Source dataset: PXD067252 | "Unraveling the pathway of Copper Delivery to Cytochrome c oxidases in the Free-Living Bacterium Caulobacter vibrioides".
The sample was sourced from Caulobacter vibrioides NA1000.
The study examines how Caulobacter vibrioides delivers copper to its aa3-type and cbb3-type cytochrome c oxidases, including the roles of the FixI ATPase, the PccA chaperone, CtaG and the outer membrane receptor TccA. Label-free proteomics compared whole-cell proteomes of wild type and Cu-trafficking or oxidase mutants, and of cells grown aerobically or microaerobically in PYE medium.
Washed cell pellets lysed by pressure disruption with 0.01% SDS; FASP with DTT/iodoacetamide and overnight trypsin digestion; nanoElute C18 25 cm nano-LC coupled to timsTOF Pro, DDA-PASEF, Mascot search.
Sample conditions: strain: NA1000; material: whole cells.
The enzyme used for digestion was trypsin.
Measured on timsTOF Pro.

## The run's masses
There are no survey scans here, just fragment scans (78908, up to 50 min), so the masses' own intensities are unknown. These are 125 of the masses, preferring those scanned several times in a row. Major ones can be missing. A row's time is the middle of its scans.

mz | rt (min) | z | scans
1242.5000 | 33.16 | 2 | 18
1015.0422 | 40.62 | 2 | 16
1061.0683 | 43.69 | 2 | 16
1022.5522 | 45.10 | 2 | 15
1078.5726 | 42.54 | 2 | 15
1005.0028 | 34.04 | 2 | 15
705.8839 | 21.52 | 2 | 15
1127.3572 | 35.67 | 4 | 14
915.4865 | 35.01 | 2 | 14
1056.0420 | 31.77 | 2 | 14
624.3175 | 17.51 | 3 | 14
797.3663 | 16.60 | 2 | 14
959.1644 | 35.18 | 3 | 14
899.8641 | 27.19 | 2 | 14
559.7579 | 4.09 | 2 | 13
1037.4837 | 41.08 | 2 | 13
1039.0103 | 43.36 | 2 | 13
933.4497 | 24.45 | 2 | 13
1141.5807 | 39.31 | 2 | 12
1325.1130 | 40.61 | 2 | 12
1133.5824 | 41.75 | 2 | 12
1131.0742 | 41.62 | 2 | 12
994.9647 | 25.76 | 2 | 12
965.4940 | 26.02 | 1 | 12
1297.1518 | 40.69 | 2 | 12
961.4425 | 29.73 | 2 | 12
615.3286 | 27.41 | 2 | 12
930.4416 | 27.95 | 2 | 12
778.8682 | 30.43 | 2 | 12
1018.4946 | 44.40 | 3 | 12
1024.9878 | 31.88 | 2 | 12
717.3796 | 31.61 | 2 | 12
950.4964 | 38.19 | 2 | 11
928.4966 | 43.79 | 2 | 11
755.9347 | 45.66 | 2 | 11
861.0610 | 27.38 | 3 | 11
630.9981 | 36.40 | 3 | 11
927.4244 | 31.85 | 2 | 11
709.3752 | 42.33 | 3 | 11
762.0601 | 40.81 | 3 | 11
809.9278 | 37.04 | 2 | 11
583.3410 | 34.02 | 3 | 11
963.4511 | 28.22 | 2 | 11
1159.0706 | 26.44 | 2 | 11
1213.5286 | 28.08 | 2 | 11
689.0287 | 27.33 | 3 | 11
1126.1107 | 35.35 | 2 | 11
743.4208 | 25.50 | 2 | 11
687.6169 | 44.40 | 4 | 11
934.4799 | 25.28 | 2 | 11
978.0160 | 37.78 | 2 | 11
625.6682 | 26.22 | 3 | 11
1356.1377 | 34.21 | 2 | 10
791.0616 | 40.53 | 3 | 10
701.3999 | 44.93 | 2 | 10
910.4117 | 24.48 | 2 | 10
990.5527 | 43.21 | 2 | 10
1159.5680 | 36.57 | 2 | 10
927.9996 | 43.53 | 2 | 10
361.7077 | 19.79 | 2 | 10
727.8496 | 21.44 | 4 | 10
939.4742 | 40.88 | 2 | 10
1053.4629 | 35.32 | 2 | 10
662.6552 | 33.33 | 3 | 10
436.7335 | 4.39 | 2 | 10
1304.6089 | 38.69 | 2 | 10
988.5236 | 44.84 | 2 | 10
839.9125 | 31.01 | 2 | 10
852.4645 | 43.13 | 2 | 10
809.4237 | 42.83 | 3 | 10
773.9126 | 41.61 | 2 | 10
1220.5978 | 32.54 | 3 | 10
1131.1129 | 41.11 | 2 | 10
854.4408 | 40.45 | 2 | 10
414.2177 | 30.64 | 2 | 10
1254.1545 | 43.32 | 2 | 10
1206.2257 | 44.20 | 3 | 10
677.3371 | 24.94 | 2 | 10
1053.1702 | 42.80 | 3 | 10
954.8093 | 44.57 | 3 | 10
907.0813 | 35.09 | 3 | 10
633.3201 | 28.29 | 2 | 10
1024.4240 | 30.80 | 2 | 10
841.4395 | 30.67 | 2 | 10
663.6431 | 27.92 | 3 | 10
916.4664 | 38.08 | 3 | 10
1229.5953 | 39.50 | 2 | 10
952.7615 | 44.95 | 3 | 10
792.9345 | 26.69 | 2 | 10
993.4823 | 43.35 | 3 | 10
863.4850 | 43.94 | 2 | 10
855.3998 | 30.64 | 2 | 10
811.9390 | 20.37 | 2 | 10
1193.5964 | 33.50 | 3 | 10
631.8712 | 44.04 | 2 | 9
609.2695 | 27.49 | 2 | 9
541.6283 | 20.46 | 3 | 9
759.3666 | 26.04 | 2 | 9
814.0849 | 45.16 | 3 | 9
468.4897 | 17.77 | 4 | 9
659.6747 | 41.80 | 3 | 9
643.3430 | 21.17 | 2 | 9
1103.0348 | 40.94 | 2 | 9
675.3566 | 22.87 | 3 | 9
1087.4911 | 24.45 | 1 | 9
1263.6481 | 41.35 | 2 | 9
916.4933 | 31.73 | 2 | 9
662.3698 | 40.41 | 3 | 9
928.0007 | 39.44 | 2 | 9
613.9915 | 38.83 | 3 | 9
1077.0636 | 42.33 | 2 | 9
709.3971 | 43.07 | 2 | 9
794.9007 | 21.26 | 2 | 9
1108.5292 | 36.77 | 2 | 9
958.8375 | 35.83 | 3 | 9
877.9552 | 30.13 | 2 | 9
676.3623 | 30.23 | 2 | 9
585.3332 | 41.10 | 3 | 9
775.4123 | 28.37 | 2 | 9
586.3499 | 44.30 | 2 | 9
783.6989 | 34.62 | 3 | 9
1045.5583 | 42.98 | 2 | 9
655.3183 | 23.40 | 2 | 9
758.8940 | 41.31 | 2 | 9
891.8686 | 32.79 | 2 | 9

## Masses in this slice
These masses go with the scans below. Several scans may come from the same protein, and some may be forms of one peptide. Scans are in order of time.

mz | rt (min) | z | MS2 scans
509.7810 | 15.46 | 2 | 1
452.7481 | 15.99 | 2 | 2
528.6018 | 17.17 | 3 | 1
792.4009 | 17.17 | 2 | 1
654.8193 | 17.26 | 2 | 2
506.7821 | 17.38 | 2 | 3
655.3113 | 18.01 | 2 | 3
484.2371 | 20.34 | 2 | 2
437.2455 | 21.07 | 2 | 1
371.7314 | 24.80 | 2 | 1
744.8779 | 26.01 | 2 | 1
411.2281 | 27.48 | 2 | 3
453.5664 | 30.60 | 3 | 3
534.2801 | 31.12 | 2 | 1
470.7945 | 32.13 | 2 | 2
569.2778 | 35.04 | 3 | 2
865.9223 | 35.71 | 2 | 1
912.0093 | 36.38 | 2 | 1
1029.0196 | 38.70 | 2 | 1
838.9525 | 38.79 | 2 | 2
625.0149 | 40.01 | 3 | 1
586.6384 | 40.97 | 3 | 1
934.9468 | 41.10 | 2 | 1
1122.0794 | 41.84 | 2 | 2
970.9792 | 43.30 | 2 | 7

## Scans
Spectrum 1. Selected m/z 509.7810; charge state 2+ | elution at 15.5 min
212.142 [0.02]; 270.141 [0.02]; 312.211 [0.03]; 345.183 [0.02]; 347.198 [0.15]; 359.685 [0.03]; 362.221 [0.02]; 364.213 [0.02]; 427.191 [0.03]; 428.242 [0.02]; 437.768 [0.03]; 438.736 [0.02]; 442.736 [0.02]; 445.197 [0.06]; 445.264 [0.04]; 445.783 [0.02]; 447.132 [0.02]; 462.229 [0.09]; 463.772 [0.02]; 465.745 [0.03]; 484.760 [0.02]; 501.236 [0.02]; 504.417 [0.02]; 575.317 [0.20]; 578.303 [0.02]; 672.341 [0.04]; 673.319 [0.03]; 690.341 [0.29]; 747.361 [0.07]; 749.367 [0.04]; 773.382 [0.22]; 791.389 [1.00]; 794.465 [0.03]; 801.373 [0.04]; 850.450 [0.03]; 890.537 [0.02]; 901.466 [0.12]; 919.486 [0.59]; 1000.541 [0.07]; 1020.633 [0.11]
Call: VKTDLDTAR (confident)
Protein: UPF0262 protein CCNA_02430 (CCNA_02430, B8GZA6)
Explained peaks: 347.198 -> y3; 445.197 -> y4-NH3; 462.229 -> y4; 575.317 -> y5; 673.319 -> y6-NH3; 690.341 -> y6; 773.382 -> y7-H2O; 791.389 -> y7; 901.466 -> y8-H2O; 919.486 -> y8

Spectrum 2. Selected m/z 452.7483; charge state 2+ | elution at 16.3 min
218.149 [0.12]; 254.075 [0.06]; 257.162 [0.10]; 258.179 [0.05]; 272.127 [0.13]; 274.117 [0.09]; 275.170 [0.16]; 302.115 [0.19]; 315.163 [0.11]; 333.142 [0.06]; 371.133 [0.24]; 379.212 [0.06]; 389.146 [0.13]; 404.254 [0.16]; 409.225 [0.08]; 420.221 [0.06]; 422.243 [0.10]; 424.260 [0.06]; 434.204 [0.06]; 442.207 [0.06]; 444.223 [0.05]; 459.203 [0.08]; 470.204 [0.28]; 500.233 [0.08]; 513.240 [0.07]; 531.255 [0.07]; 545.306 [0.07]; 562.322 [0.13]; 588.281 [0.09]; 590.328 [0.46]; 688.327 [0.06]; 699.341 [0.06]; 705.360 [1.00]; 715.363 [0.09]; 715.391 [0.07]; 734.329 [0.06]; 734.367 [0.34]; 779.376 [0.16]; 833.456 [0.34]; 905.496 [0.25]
Call: AKDWSVAK (confident)
Protein: Carboxypeptidase Q (CCNA_02627, A0A0H3CB13)
Explained peaks: 218.149 -> y2; 315.163 -> b3; 389.146 -> internal-DWS; 404.254 -> y4; 444.223 -> internal-WSVA; 588.281 -> b5; 590.328 -> y5; 688.327 -> y6-NH3; 705.360 -> y6; 833.456 -> y7

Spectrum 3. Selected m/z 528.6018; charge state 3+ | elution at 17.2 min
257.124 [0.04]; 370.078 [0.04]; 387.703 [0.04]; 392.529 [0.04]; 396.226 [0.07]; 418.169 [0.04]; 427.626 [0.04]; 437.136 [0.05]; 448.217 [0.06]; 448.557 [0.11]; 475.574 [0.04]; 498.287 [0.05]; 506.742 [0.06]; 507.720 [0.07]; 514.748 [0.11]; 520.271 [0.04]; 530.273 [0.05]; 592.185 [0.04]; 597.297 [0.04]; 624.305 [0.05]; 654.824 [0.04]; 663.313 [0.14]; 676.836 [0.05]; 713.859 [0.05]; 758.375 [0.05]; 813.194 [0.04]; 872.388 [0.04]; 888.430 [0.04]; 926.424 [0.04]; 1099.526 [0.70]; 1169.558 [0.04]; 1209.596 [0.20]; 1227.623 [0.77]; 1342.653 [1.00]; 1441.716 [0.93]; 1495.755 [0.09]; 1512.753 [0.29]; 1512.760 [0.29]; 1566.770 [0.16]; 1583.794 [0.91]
Call: AAVDKAGQYAYRDR (probable)
Protein: Large ribosomal subunit protein bL20 (rplT, B8H308)
Explained peaks: 257.124 -> internal-AGQ; 448.217 -> y11³⁺; 514.748 -> y8²⁺; 1099.526 -> y9; 1227.623 -> y10; 1342.653 -> y11; 1441.716 -> y12; 1512.753 -> y13; 1583.794 -> precursor

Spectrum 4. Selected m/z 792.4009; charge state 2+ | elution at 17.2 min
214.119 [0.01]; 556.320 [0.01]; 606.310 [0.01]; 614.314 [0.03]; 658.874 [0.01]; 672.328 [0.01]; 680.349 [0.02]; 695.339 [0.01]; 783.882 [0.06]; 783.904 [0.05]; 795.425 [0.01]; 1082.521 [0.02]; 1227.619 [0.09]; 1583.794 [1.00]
Call: AAVDKAGQYAYRDR (possible)
Protein: Large ribosomal subunit protein bL20 (rplT, B8H308), if the peptide is right
Explained peaks: 556.320 -> b6; 614.314 -> y10²⁺; 680.349 -> y5; 783.882 -> precursor-NH3²⁺; 1082.521 -> y9-NH3; 1227.619 -> y10; 1583.794 -> precursor

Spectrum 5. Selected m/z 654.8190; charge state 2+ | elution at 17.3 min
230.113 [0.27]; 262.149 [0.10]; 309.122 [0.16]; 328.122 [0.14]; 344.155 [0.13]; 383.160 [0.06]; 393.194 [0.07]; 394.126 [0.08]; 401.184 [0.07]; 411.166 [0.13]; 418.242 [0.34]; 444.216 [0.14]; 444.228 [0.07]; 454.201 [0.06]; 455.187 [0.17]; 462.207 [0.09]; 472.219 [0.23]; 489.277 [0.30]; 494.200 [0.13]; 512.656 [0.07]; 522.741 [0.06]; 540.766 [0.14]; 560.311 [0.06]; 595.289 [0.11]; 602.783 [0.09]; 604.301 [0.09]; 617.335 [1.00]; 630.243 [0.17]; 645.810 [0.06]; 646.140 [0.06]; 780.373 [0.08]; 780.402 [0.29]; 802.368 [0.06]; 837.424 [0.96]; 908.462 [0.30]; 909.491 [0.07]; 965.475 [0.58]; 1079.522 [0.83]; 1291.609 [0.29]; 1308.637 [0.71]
Call: TQNGAGYGAAGVSR (confident)
Protein: Carboxypeptidase Q (CCNA_02627, A0A0H3CB13)
Explained peaks: 230.113 -> b2; 262.149 -> y2; 344.155 -> b3; 383.160 -> b4-H2O; 401.184 -> b4; 418.242 -> y4; 454.201 -> b5-H2O; 455.187 -> b5-NH3; 472.219 -> b5; 489.277 -> y5; 560.311 -> y6; 595.289 -> y13-H2O²⁺; 604.301 -> y13²⁺; 617.335 -> y7; 645.810 -> precursor-H2O²⁺; 780.402 -> y8; 837.424 -> y9; 908.462 -> y10; 965.475 -> y11; 1079.522 -> y12

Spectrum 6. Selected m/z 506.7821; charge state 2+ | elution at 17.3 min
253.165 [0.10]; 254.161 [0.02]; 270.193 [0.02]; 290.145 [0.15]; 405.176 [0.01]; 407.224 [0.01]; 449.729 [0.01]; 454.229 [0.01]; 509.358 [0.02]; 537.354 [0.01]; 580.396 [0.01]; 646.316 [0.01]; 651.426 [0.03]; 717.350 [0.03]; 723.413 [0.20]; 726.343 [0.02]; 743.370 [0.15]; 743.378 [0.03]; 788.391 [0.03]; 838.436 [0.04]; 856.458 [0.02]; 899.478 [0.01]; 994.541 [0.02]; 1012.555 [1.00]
Call: IRPGLADDR (confident)
Protein: Phosphate regulon transcriptional regulatory protein PhoB (phoB, A0A0H3C4Z4)
Explained peaks: 253.165 -> b2-NH3; 270.193 -> b2; 290.145 -> y2; 405.176 -> y3; 454.229 -> internal-PGLAD; 509.358 -> a5; 537.354 -> b5; 646.316 -> y6; 723.413 -> b7; 726.343 -> y7-NH3; 743.370 -> y7; 838.436 -> b8; 899.478 -> y8; 1012.555 -> precursor

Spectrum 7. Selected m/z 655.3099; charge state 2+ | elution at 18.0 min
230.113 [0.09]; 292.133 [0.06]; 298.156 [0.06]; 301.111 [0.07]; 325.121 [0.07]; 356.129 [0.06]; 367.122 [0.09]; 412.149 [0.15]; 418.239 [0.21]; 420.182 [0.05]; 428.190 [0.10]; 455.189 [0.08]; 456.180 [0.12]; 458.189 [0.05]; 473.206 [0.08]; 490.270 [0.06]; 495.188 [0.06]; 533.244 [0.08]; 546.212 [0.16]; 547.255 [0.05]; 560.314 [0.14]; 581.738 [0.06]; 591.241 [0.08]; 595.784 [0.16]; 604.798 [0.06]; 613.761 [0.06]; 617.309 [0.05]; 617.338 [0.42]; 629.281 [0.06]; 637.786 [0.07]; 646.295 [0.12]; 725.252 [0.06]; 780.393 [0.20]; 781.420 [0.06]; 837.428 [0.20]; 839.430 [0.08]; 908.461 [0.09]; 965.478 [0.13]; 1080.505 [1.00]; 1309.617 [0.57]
Relative to scan 5, this peptide measures about 0.98 Da heavier. Recurring here: that scan's b2, y4, y6, y7, y8, y9, y10 and y11. Moved by the same mass: that scan's b5 to 473.206, y12 to 1080.505.
Call: TQN[+0.9840]GAGYGAAGVSR (confident)
Protein: Carboxypeptidase Q (CCNA_02627, A0A0H3CB13)
Explained peaks: 230.113 -> b2; 418.239 -> y4; 455.189 -> b5-H2O; 456.180 -> b5-NH3; 473.206 -> b5; 560.314 -> y6; 595.784 -> y13-H2O²⁺; 617.338 -> y7; 646.295 -> precursor-H2O²⁺; 780.393 -> y8; 837.428 -> y9; 908.461 -> y10; 965.478 -> y11; 1080.505 -> y12; 1309.617 -> precursor

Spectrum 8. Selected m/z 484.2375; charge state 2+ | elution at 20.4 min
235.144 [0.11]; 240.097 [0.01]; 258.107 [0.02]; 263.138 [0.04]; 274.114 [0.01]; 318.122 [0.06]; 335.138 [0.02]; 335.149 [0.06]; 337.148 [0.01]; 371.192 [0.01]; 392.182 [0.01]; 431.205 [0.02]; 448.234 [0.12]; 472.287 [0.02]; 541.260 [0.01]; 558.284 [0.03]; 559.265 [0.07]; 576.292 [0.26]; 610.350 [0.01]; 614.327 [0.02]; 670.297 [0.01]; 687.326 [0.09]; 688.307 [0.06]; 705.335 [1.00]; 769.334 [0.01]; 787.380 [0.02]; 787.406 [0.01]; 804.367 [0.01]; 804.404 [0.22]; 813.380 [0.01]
Call: YVEQLC[+57.0215]R (confident)
Protein: Riboflavin synthase (CCNA_00930, A0A0H3C6P4)
Explained peaks: 235.144 -> a2; 240.097 -> internal-EQ-H2O; 258.107 -> internal-EQ; 263.138 -> b2; 318.122 -> y2-NH3; 335.149 -> y2; 371.192 -> internal-EQL; 392.182 -> b3; 431.205 -> y3-NH3; 448.234 -> y3; 558.284 -> y4-H2O; 559.265 -> y4-NH3; 576.292 -> y4; 687.326 -> y5-H2O; 688.307 -> y5-NH3; 705.335 -> y5; 787.380 -> y6-NH3; 804.404 -> y6

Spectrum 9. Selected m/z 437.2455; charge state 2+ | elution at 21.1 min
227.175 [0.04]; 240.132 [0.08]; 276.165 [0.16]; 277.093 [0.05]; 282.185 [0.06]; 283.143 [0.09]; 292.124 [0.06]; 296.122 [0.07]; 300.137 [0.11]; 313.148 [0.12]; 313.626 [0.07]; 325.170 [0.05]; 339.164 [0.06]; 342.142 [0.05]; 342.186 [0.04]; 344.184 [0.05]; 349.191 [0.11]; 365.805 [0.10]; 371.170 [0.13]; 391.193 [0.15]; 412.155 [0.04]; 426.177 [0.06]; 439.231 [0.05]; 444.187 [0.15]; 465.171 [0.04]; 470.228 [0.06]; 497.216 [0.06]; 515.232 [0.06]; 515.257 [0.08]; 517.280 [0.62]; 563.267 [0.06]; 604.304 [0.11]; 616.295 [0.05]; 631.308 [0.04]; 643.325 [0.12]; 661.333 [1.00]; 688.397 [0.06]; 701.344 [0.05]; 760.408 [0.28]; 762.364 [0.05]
Call: LVGSPAMAK (confident)
Protein: Carboxypeptidase Q (CCNA_02627, A0A0H3CB13)
Explained peaks: 300.137 -> internal-PAM; 313.148 -> internal-GSPA; 349.191 -> y3; 517.280 -> y5; 643.325 -> y7-H2O; 661.333 -> y7; 760.408 -> y8

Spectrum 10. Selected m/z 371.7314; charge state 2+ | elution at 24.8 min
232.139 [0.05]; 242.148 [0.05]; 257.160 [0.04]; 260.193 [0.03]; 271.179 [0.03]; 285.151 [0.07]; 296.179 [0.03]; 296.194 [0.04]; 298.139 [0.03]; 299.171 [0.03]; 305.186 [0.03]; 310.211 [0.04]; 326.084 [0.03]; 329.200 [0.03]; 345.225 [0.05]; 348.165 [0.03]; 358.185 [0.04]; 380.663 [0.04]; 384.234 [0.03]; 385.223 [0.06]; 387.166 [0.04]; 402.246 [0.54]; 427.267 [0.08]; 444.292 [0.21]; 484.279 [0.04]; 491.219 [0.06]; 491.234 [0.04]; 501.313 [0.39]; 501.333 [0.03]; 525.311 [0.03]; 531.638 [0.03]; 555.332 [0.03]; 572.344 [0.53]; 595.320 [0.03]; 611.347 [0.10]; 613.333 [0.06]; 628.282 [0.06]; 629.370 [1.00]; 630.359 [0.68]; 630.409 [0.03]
Call: LGAVGLGR (probable)
Protein: Carboxypeptidase Q (CCNA_02627, A0A0H3CB13)
Explained peaks: 232.139 -> y2; 242.148 -> b3; 345.225 -> y3; 384.234 -> y4-H2O; 385.223 -> y4-NH3; 402.246 -> y4; 484.279 -> y5-NH3; 501.313 -> y5; 555.332 -> y6-NH3; 572.344 -> y6; 629.370 -> y7

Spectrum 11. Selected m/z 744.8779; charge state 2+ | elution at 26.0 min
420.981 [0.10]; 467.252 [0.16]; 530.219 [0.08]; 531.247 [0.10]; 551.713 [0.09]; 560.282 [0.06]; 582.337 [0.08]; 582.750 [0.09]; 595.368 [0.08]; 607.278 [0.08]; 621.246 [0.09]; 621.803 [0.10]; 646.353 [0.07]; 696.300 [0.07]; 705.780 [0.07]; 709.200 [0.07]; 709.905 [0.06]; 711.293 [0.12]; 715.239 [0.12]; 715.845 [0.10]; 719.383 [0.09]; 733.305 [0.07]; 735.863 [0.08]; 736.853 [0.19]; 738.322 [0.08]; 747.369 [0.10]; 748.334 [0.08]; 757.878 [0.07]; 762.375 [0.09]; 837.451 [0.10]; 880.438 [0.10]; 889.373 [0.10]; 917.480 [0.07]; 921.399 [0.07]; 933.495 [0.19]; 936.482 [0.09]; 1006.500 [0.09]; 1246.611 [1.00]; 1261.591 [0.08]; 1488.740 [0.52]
Call: EIPTDPDHAPLAGR (possible)
Protein: RNA polymerase ECF-type sigma factor (CCNA_02790, A0A0H3CAQ5), if the peptide is right
Explained peaks: 467.252 -> y9²⁺; 735.863 -> precursor-H2O²⁺; 933.495 -> y9; 1246.611 -> y12; 1488.740 -> precursor

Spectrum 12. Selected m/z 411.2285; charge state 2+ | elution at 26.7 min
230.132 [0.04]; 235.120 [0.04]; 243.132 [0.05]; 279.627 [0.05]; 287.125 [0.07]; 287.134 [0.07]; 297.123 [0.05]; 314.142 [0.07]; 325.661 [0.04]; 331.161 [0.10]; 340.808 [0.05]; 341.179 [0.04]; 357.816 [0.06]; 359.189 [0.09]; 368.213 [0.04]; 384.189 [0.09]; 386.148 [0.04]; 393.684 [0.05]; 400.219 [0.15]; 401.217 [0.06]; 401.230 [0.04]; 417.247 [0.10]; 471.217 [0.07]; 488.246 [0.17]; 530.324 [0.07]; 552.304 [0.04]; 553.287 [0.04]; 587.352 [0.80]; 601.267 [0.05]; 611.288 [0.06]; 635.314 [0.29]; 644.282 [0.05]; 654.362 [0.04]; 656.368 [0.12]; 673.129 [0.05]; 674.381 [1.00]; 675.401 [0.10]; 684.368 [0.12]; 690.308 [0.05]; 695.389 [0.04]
Call: FSGIIER (confident)
Protein: Riboflavin synthase (CCNA_00930, A0A0H3C6P4)
Explained peaks: 243.132 -> internal-IE; 287.134 -> y2-NH3; 400.219 -> y3-NH3; 417.247 -> y3; 530.324 -> y4; 587.352 -> y5; 656.368 -> y6-H2O; 674.381 -> y6

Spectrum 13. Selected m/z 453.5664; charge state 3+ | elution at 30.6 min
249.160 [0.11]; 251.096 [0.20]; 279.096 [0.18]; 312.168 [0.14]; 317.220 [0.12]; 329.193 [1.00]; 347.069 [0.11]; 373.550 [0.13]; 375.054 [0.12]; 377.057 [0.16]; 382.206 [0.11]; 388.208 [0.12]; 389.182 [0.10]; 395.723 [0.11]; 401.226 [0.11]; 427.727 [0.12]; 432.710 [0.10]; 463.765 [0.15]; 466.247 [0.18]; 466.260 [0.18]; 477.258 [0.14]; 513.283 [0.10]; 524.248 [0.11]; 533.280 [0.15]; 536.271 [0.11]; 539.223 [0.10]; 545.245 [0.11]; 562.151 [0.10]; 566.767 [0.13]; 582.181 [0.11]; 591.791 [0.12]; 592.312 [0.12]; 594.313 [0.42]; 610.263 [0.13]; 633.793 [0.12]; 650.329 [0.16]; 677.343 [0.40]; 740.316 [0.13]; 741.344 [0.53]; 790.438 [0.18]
Call: LLDYLM[+15.9949]QHPGR (confident)
Protein: Phosphate regulon transcriptional regulatory protein PhoB (phoB, A0A0H3C4Z4)
Explained peaks: 312.168 -> y3-NH3; 329.193 -> y3; 466.247 -> y4; 566.767 -> y9²⁺; 594.313 -> y5; 741.344 -> y6

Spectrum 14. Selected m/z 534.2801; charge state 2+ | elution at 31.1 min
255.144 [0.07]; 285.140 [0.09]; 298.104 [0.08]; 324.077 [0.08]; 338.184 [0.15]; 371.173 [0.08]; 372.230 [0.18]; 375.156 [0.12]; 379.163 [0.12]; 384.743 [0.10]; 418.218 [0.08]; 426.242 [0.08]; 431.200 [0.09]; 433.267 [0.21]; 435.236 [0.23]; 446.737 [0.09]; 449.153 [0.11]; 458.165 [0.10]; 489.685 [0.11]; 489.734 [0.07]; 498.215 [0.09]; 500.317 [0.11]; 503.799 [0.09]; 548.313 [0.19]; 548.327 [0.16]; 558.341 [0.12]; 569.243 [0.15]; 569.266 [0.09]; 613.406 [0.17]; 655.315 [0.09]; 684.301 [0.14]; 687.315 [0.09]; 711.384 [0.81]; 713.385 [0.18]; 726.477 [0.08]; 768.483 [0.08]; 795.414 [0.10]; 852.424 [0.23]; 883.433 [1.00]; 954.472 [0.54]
Call: LAGDYLYPR (confident)
Protein: TonB-dependent receptor (CCNA_00615, A0A0H3C5V2)
Explained peaks: 255.144 -> y2-NH3; 435.236 -> y3; 711.384 -> y5; 883.433 -> y7; 954.472 -> y8

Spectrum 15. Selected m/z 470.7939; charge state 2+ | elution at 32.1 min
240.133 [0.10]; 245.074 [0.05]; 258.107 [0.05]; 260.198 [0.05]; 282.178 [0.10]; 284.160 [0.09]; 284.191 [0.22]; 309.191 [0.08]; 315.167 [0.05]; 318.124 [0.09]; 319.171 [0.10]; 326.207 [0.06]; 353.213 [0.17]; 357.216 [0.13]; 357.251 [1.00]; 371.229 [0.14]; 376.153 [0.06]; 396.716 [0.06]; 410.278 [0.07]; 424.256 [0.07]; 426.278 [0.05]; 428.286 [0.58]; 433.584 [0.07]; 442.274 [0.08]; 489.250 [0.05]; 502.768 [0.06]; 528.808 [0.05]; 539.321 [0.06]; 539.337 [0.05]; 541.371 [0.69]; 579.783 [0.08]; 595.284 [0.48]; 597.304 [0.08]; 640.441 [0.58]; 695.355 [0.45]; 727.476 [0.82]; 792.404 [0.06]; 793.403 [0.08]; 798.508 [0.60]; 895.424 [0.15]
Call: AAASVLAPLK (confident)
Protein: Carboxypeptidase Q (CCNA_02627, A0A0H3CB13)
Explained peaks: 260.198 -> y2; 357.251 -> y3; 371.229 -> internal-ASVL; 410.278 -> y4-H2O; 428.286 -> y4; 541.371 -> y5; 640.441 -> y6; 727.476 -> y7; 798.508 -> y8

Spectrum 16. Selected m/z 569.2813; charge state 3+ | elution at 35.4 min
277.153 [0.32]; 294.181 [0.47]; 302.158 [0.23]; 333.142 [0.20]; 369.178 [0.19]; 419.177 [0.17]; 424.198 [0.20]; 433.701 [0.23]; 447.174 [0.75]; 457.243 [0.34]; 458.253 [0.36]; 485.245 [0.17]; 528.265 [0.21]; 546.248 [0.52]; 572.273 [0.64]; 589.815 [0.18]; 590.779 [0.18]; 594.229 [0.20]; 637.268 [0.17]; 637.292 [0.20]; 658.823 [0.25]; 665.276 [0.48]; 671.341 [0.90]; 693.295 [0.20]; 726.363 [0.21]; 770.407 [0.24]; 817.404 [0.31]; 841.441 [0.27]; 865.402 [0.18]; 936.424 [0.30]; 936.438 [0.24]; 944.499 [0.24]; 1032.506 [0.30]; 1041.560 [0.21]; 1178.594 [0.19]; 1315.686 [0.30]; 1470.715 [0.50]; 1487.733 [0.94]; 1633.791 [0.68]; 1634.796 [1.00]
Call: AFGDHHVTAVVDYFK (confident)
Protein: TonB-dependent receptor (CCNA_00615, A0A0H3C5V2)
Explained peaks: 277.153 -> y2-NH3; 294.181 -> y2; 333.142 -> b6²⁺; 424.198 -> b8-H2O²⁺; 447.174 -> internal-GDHH; 457.243 -> y3; 572.273 -> y4; 589.815 -> y10²⁺; 665.276 -> b6; 671.341 -> y5; 770.407 -> y6; 841.441 -> y7; 865.402 -> b8; 936.438 -> b9; 1041.560 -> y9; 1315.686 -> y11; 1470.715 -> y13-NH3; 1487.733 -> y13; 1634.796 -> y14

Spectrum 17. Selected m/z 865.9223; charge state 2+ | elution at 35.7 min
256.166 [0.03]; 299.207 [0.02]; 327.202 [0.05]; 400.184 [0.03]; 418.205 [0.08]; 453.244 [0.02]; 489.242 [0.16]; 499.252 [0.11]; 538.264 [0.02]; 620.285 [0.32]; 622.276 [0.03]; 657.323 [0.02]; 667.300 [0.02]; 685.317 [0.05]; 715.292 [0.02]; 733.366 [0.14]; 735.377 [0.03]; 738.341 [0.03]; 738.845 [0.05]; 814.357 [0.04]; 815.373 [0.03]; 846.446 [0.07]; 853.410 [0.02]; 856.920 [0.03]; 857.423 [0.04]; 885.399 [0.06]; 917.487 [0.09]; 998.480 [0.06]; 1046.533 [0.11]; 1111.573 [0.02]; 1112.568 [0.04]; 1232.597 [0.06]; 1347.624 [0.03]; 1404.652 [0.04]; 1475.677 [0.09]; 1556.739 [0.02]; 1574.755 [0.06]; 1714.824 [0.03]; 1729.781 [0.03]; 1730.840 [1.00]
Call: VGVAGDGEEALIMANER (confident)
Protein: Phosphate regulon transcriptional regulatory protein PhoB (phoB, A0A0H3C4Z4)
Explained peaks: 256.166 -> b3; 299.207 -> a4; 327.202 -> b4; 418.205 -> y3; 489.242 -> y4; 499.252 -> b6; 538.264 -> b7-H2O; 620.285 -> y5; 657.323 -> a8; 667.300 -> b8-H2O; 685.317 -> b8; 733.366 -> y6; 738.341 -> y14²⁺; 738.845 -> y14²⁺ M+1; 814.357 -> b9; 846.446 -> y7; 856.920 -> precursor-H2O²⁺; 857.423 -> precursor-H2O²⁺ M+1; 885.399 -> b10; 917.487 -> y8; 998.480 -> b11; 1046.533 -> y9; 1111.573 -> b12; 1232.597 -> y11; 1347.624 -> y12; 1404.652 -> y13; 1475.677 -> y14; 1556.739 -> b16; 1574.755 -> y15; 1730.840 -> precursor

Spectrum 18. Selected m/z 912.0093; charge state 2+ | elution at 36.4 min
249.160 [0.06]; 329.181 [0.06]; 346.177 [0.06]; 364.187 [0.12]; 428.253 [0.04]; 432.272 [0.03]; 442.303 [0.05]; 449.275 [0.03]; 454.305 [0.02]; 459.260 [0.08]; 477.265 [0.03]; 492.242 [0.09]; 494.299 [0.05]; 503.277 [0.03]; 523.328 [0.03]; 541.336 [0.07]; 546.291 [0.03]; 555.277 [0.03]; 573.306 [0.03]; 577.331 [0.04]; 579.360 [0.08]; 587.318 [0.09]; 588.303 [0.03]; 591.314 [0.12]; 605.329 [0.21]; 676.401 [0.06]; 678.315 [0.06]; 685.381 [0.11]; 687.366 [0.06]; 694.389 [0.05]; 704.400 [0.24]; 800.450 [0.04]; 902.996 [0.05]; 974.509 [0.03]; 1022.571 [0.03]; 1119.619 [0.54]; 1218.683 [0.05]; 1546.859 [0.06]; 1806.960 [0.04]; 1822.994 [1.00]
Call: IYSLQVPAGSLDHPVVK (confident)
Protein: Carboxypeptidase Q (CCNA_02627, A0A0H3CB13)
Explained peaks: 249.160 -> a2; 329.181 -> internal-SLQ; 346.177 -> b3-H2O; 364.187 -> b3; 428.253 -> internal-SLQV; 442.303 -> y4; 449.275 -> a4; 459.260 -> b4-H2O; 477.265 -> b4; 492.242 -> internal-YSLQ; 503.277 -> y10-NH3²⁺; 577.331 -> a5; 579.360 -> y5; 587.318 -> b5-H2O; 588.303 -> b5-NH3; 605.329 -> b5; 676.401 -> a6; 687.366 -> b6-NH3; 694.389 -> y6; 704.400 -> b6; 902.996 -> precursor-H2O²⁺; 1022.571 -> y10; 1119.619 -> y11; 1218.683 -> y12; 1546.859 -> y15

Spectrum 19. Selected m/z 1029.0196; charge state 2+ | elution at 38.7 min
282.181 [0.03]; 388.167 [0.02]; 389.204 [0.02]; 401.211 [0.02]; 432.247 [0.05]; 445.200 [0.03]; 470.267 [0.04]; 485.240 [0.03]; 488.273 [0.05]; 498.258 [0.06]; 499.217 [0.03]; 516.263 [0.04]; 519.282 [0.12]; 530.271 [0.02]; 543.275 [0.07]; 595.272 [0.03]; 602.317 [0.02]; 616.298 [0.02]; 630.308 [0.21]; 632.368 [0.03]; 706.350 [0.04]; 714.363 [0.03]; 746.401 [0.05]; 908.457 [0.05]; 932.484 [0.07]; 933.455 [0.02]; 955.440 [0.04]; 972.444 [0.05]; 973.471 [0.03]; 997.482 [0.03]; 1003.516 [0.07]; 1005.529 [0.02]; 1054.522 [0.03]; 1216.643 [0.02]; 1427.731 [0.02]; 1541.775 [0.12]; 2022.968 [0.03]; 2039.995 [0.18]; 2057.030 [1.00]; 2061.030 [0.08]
Call: LESSVNPNNVAWNISGDIK (confident)
Protein: Carboxypeptidase Q (CCNA_02627, A0A0H3CB13)
Explained peaks: 432.247 -> y4; 488.273 -> a5; 498.258 -> b5-H2O; 516.263 -> b5; 519.282 -> y5; 543.275 -> y10-NH3²⁺; 602.317 -> a6; 630.308 -> b6; 632.368 -> y6; 714.363 -> y13²⁺; 746.401 -> y7; 932.484 -> y8; 955.440 -> b9; 1003.516 -> y9; 1054.522 -> b10; 1216.643 -> y11; 1427.731 -> y13; 1541.775 -> y14; 2057.030 -> precursor

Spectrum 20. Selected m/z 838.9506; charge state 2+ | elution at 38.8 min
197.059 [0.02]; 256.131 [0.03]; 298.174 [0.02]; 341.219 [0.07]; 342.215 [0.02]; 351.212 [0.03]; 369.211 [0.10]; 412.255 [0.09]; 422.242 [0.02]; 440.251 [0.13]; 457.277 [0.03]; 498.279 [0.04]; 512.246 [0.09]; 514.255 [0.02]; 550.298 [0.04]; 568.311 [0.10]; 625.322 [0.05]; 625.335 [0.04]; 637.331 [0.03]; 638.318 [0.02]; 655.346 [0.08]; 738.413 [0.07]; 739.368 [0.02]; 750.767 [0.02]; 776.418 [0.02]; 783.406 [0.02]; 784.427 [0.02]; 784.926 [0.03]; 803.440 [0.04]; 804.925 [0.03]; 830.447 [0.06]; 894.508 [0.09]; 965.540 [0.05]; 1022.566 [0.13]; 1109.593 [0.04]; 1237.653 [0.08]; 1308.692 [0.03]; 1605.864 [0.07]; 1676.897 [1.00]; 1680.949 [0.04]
Call: APSLAQSGAGVLLSSYR (confident)
Protein: TonB-dependent receptor (CCNA_00615, A0A0H3C5V2)
Explained peaks: 256.131 -> b3; 341.219 -> a4; 369.211 -> b4; 412.255 -> a5; 422.242 -> b5-H2O; 440.251 -> b5; 512.246 -> y4; 550.298 -> b6-H2O; 568.311 -> b6; 625.335 -> y5; 637.331 -> b7-H2O; 638.318 -> b7-NH3; 655.346 -> b7; 738.413 -> y6; 783.406 -> b9; 803.440 -> y16²⁺; 830.447 -> precursor-NH3²⁺; 894.508 -> y8; 965.540 -> y9; 1022.566 -> y10; 1109.593 -> y11; 1237.653 -> y12; 1308.692 -> y13; 1605.864 -> y16; 1676.897 -> precursor

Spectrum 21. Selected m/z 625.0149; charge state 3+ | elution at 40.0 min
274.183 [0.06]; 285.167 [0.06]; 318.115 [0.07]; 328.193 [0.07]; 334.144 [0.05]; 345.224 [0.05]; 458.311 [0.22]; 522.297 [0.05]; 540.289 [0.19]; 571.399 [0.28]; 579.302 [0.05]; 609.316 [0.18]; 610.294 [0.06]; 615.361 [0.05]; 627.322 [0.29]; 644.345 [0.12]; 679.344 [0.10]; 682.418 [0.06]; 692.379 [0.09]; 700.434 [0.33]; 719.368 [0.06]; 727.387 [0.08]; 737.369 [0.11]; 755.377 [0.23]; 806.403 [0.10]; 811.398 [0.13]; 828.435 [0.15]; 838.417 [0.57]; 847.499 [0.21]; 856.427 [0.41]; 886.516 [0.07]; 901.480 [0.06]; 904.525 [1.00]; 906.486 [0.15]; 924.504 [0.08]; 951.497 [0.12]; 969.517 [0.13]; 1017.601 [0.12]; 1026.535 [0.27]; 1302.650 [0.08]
Call: RQPTGSQTLGFELLAVR (confident)
Protein: PaaI-family thioesterase (CCNA_02188, A0A0H3C978)
Explained peaks: 274.183 -> y2; 285.167 -> b2; 328.193 -> y3-NH3; 345.224 -> y3; 458.311 -> y4; 540.289 -> b5; 571.399 -> y5; 609.316 -> b6-H2O; 610.294 -> b6-NH3; 627.322 -> b6; 682.418 -> y6-H2O; 700.434 -> y6; 727.387 -> a7; 737.369 -> b7-H2O; 755.377 -> b7; 828.435 -> a8; 838.417 -> b8-H2O; 847.499 -> y7; 856.427 -> b8; 886.516 -> y8-H2O; 904.525 -> y8; 951.497 -> b9-H2O; 969.517 -> b9; 1017.601 -> y9; 1026.535 -> b10; 1302.650 -> b12

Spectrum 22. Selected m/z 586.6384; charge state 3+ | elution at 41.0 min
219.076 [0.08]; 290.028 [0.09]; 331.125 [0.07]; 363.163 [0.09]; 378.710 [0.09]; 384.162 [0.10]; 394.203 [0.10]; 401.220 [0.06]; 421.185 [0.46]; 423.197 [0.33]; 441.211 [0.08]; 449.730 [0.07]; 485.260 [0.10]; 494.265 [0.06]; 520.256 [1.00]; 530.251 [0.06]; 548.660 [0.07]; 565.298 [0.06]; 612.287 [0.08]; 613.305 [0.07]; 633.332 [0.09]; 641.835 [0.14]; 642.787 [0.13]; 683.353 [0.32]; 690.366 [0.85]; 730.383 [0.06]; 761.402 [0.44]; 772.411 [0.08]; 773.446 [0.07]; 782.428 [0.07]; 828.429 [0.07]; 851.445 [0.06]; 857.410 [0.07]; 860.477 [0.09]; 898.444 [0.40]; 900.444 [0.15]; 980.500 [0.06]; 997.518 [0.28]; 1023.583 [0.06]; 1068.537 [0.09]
Call: SQFIHGLDVAGIVMDR (confident)
Protein: Large ribosomal subunit protein bL20 (rplT, B8H308)
Explained peaks: 363.163 -> b3; 401.220 -> internal-GIVM; 421.185 -> y3; 423.197 -> internal-HGLD; 441.211 -> b8-NH3²⁺; 449.730 -> b8²⁺; 520.256 -> y4; 613.305 -> b5; 633.332 -> y5; 641.835 -> y12²⁺; 690.366 -> y6; 761.402 -> y7; 860.477 -> y8; 898.444 -> b8; 980.500 -> b9-NH3; 997.518 -> b9; 1068.537 -> b10

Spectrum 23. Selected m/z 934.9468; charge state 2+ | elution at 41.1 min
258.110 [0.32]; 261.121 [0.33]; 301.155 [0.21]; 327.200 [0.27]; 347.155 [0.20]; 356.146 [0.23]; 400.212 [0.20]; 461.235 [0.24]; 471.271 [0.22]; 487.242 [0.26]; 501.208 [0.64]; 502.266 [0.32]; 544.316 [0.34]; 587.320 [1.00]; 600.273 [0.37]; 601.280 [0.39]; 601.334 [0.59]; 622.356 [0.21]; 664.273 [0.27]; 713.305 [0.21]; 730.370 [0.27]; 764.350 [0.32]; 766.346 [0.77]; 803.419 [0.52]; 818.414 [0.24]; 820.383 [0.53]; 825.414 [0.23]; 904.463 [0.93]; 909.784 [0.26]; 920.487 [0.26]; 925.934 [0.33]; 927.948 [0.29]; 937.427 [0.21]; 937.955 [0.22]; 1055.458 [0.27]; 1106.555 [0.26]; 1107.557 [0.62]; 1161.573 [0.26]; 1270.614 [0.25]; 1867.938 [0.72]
Call: DQWAVYGEVYAPLSDR (probable)
Protein: TonB-dependent receptor (CCNA_00615, A0A0H3C5V2)
Explained peaks: 501.208 -> b4; 587.320 -> y5; 600.273 -> b5; 803.419 -> y7-H2O; 920.487 -> y8; 925.934 -> precursor-H2O²⁺; 1106.555 -> y10

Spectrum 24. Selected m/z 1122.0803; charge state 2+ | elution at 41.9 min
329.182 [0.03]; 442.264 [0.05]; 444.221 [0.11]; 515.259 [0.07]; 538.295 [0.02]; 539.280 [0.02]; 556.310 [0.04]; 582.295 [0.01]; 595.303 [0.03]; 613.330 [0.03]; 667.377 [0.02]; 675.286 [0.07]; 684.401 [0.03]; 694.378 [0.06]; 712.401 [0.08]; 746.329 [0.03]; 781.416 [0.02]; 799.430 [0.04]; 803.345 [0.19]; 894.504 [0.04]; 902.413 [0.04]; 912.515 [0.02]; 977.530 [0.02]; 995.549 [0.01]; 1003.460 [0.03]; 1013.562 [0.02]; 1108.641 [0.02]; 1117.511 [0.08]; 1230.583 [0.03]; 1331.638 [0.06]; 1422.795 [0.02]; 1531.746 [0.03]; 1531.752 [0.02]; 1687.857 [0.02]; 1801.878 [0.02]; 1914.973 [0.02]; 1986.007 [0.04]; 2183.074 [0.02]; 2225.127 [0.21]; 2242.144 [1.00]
Call: GSIALNGVSLTLNTVGAC[+57.0215]APDGR (confident)
Protein: Riboflavin synthase (CCNA_00930, A0A0H3C6P4)
Explained peaks: 329.182 -> b4; 442.264 -> b5; 444.221 -> y4; 515.259 -> y5; 538.295 -> b6-H2O; 539.280 -> b6-NH3; 556.310 -> b6; 613.330 -> b7; 675.286 -> y6; 684.401 -> a8; 712.401 -> b8; 746.329 -> y7; 781.416 -> b9-H2O; 799.430 -> b9; 803.345 -> y8; 894.504 -> b10-H2O; 902.413 -> y9; 912.515 -> b10; 995.549 -> b11-H2O; 1003.460 -> y10; 1013.562 -> b11; 1108.641 -> b12-H2O; 1117.511 -> y11; 1230.583 -> y12; 1331.638 -> y13; 1422.795 -> b15-H2O; 1531.752 -> y15; 1687.857 -> y17; 1801.878 -> y18; 1914.973 -> y19; 1986.007 -> y20

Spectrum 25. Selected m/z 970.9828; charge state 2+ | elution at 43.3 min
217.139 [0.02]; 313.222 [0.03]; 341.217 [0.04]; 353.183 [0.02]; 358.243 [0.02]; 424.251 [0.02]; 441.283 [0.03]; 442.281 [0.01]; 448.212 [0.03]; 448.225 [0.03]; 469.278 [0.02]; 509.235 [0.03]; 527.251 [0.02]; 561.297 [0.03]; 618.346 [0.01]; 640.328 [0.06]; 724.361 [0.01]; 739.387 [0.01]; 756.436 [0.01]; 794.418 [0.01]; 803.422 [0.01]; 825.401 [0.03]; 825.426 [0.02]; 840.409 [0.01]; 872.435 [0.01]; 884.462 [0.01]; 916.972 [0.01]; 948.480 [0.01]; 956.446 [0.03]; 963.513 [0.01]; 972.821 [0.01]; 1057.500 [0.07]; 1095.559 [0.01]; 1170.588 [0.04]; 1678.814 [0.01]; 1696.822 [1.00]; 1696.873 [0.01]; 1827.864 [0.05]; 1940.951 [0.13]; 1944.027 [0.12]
Call: unidentified

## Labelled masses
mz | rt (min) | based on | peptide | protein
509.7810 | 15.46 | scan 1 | VKTDLDTAR | CCNA_02430
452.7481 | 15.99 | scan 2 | AKDWSVAK | Carboxypeptidase Q (A0A0H3CB13)
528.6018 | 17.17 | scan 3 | AAVDKAGQYAYRDR | rplT
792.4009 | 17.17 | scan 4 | AAVDKAGQYAYRDR (uncertain) | rplT, if the peptide is right
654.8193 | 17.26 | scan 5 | TQNGAGYGAAGVSR | Carboxypeptidase Q (A0A0H3CB13)
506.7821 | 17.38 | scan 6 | IRPGLADDR | phoB
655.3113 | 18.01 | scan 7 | TQN[+0.9840]GAGYGAAGVSR | Carboxypeptidase Q (A0A0H3CB13)
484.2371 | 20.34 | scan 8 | YVEQLC[+57.0215]R | Riboflavin synthase (A0A0H3C6P4)
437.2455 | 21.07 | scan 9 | LVGSPAMAK | Carboxypeptidase Q (A0A0H3CB13)
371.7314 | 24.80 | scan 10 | LGAVGLGR | Carboxypeptidase Q (A0A0H3CB13)
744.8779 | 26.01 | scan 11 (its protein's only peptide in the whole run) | EIPTDPDHAPLAGR (uncertain) | RNA polymerase ECF-type sigma factor (A0A0H3CAQ5), if the peptide is right (rests on one peptide)
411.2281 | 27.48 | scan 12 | FSGIIER | Riboflavin synthase (A0A0H3C6P4)
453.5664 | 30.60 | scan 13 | LLDYLM[+15.9949]QHPGR | phoB
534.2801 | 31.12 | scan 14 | LAGDYLYPR | TonB-dependent receptor (A0A0H3C5V2)
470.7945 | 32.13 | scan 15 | AAASVLAPLK | Carboxypeptidase Q (A0A0H3CB13)
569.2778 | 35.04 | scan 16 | AFGDHHVTAVVDYFK | TonB-dependent receptor (A0A0H3C5V2)
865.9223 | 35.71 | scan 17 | VGVAGDGEEALIMANER | phoB
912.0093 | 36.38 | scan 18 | IYSLQVPAGSLDHPVVK | Carboxypeptidase Q (A0A0H3CB13)
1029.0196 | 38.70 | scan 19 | LESSVNPNNVAWNISGDIK | Carboxypeptidase Q (A0A0H3CB13)
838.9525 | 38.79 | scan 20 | APSLAQSGAGVLLSSYR | TonB-dependent receptor (A0A0H3C5V2)
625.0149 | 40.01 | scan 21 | RQPTGSQTLGFELLAVR | PaaI-family thioesterase (A0A0H3C978)
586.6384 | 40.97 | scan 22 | SQFIHGLDVAGIVMDR | rplT
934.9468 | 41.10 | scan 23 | DQWAVYGEVYAPLSDR | TonB-dependent receptor (A0A0H3C5V2)
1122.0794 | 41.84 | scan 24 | GSIALNGVSLTLNTVGAC[+57.0215]APDGR | Riboflavin synthase (A0A0H3C6P4)
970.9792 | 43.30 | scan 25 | unknown | -

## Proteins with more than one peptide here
- Scans 2, 5, 7, 9, 10, 15, 18 and 19: 7 peptides of Carboxypeptidase Q (CCNA_02627, A0A0H3CB13). These scans cover residues 57-73, 109-116, 160-173, 244-262 and 355-381 of its 467 residues.
- Scans 3 and 22: 2 peptides of Large ribosomal subunit protein bL20 (rplT, B8H308). These scans cover residues 37-50 and 77-92 of its 118 residues. Scan 4 may belong here too.
- Scans 6, 13 and 17: 3 peptides of Phosphate regulon transcriptional regulatory protein PhoB (phoB, A0A0H3C4Z4). These scans cover residues 29-45, 123-131 and 162-172 of its 230 residues.
- Scans 8, 12 and 24: 3 peptides of Riboflavin synthase (CCNA_00930, A0A0H3C6P4). These scans cover residues 2-8, 136-158 and 194-200 of its 205 residues.
- Scans 14, 16, 20 and 23: 4 peptides of TonB-dependent receptor (CCNA_00615, A0A0H3C5V2). These scans cover residues 255-269, 615-630, 675-691 and 854-862 of its 972 residues.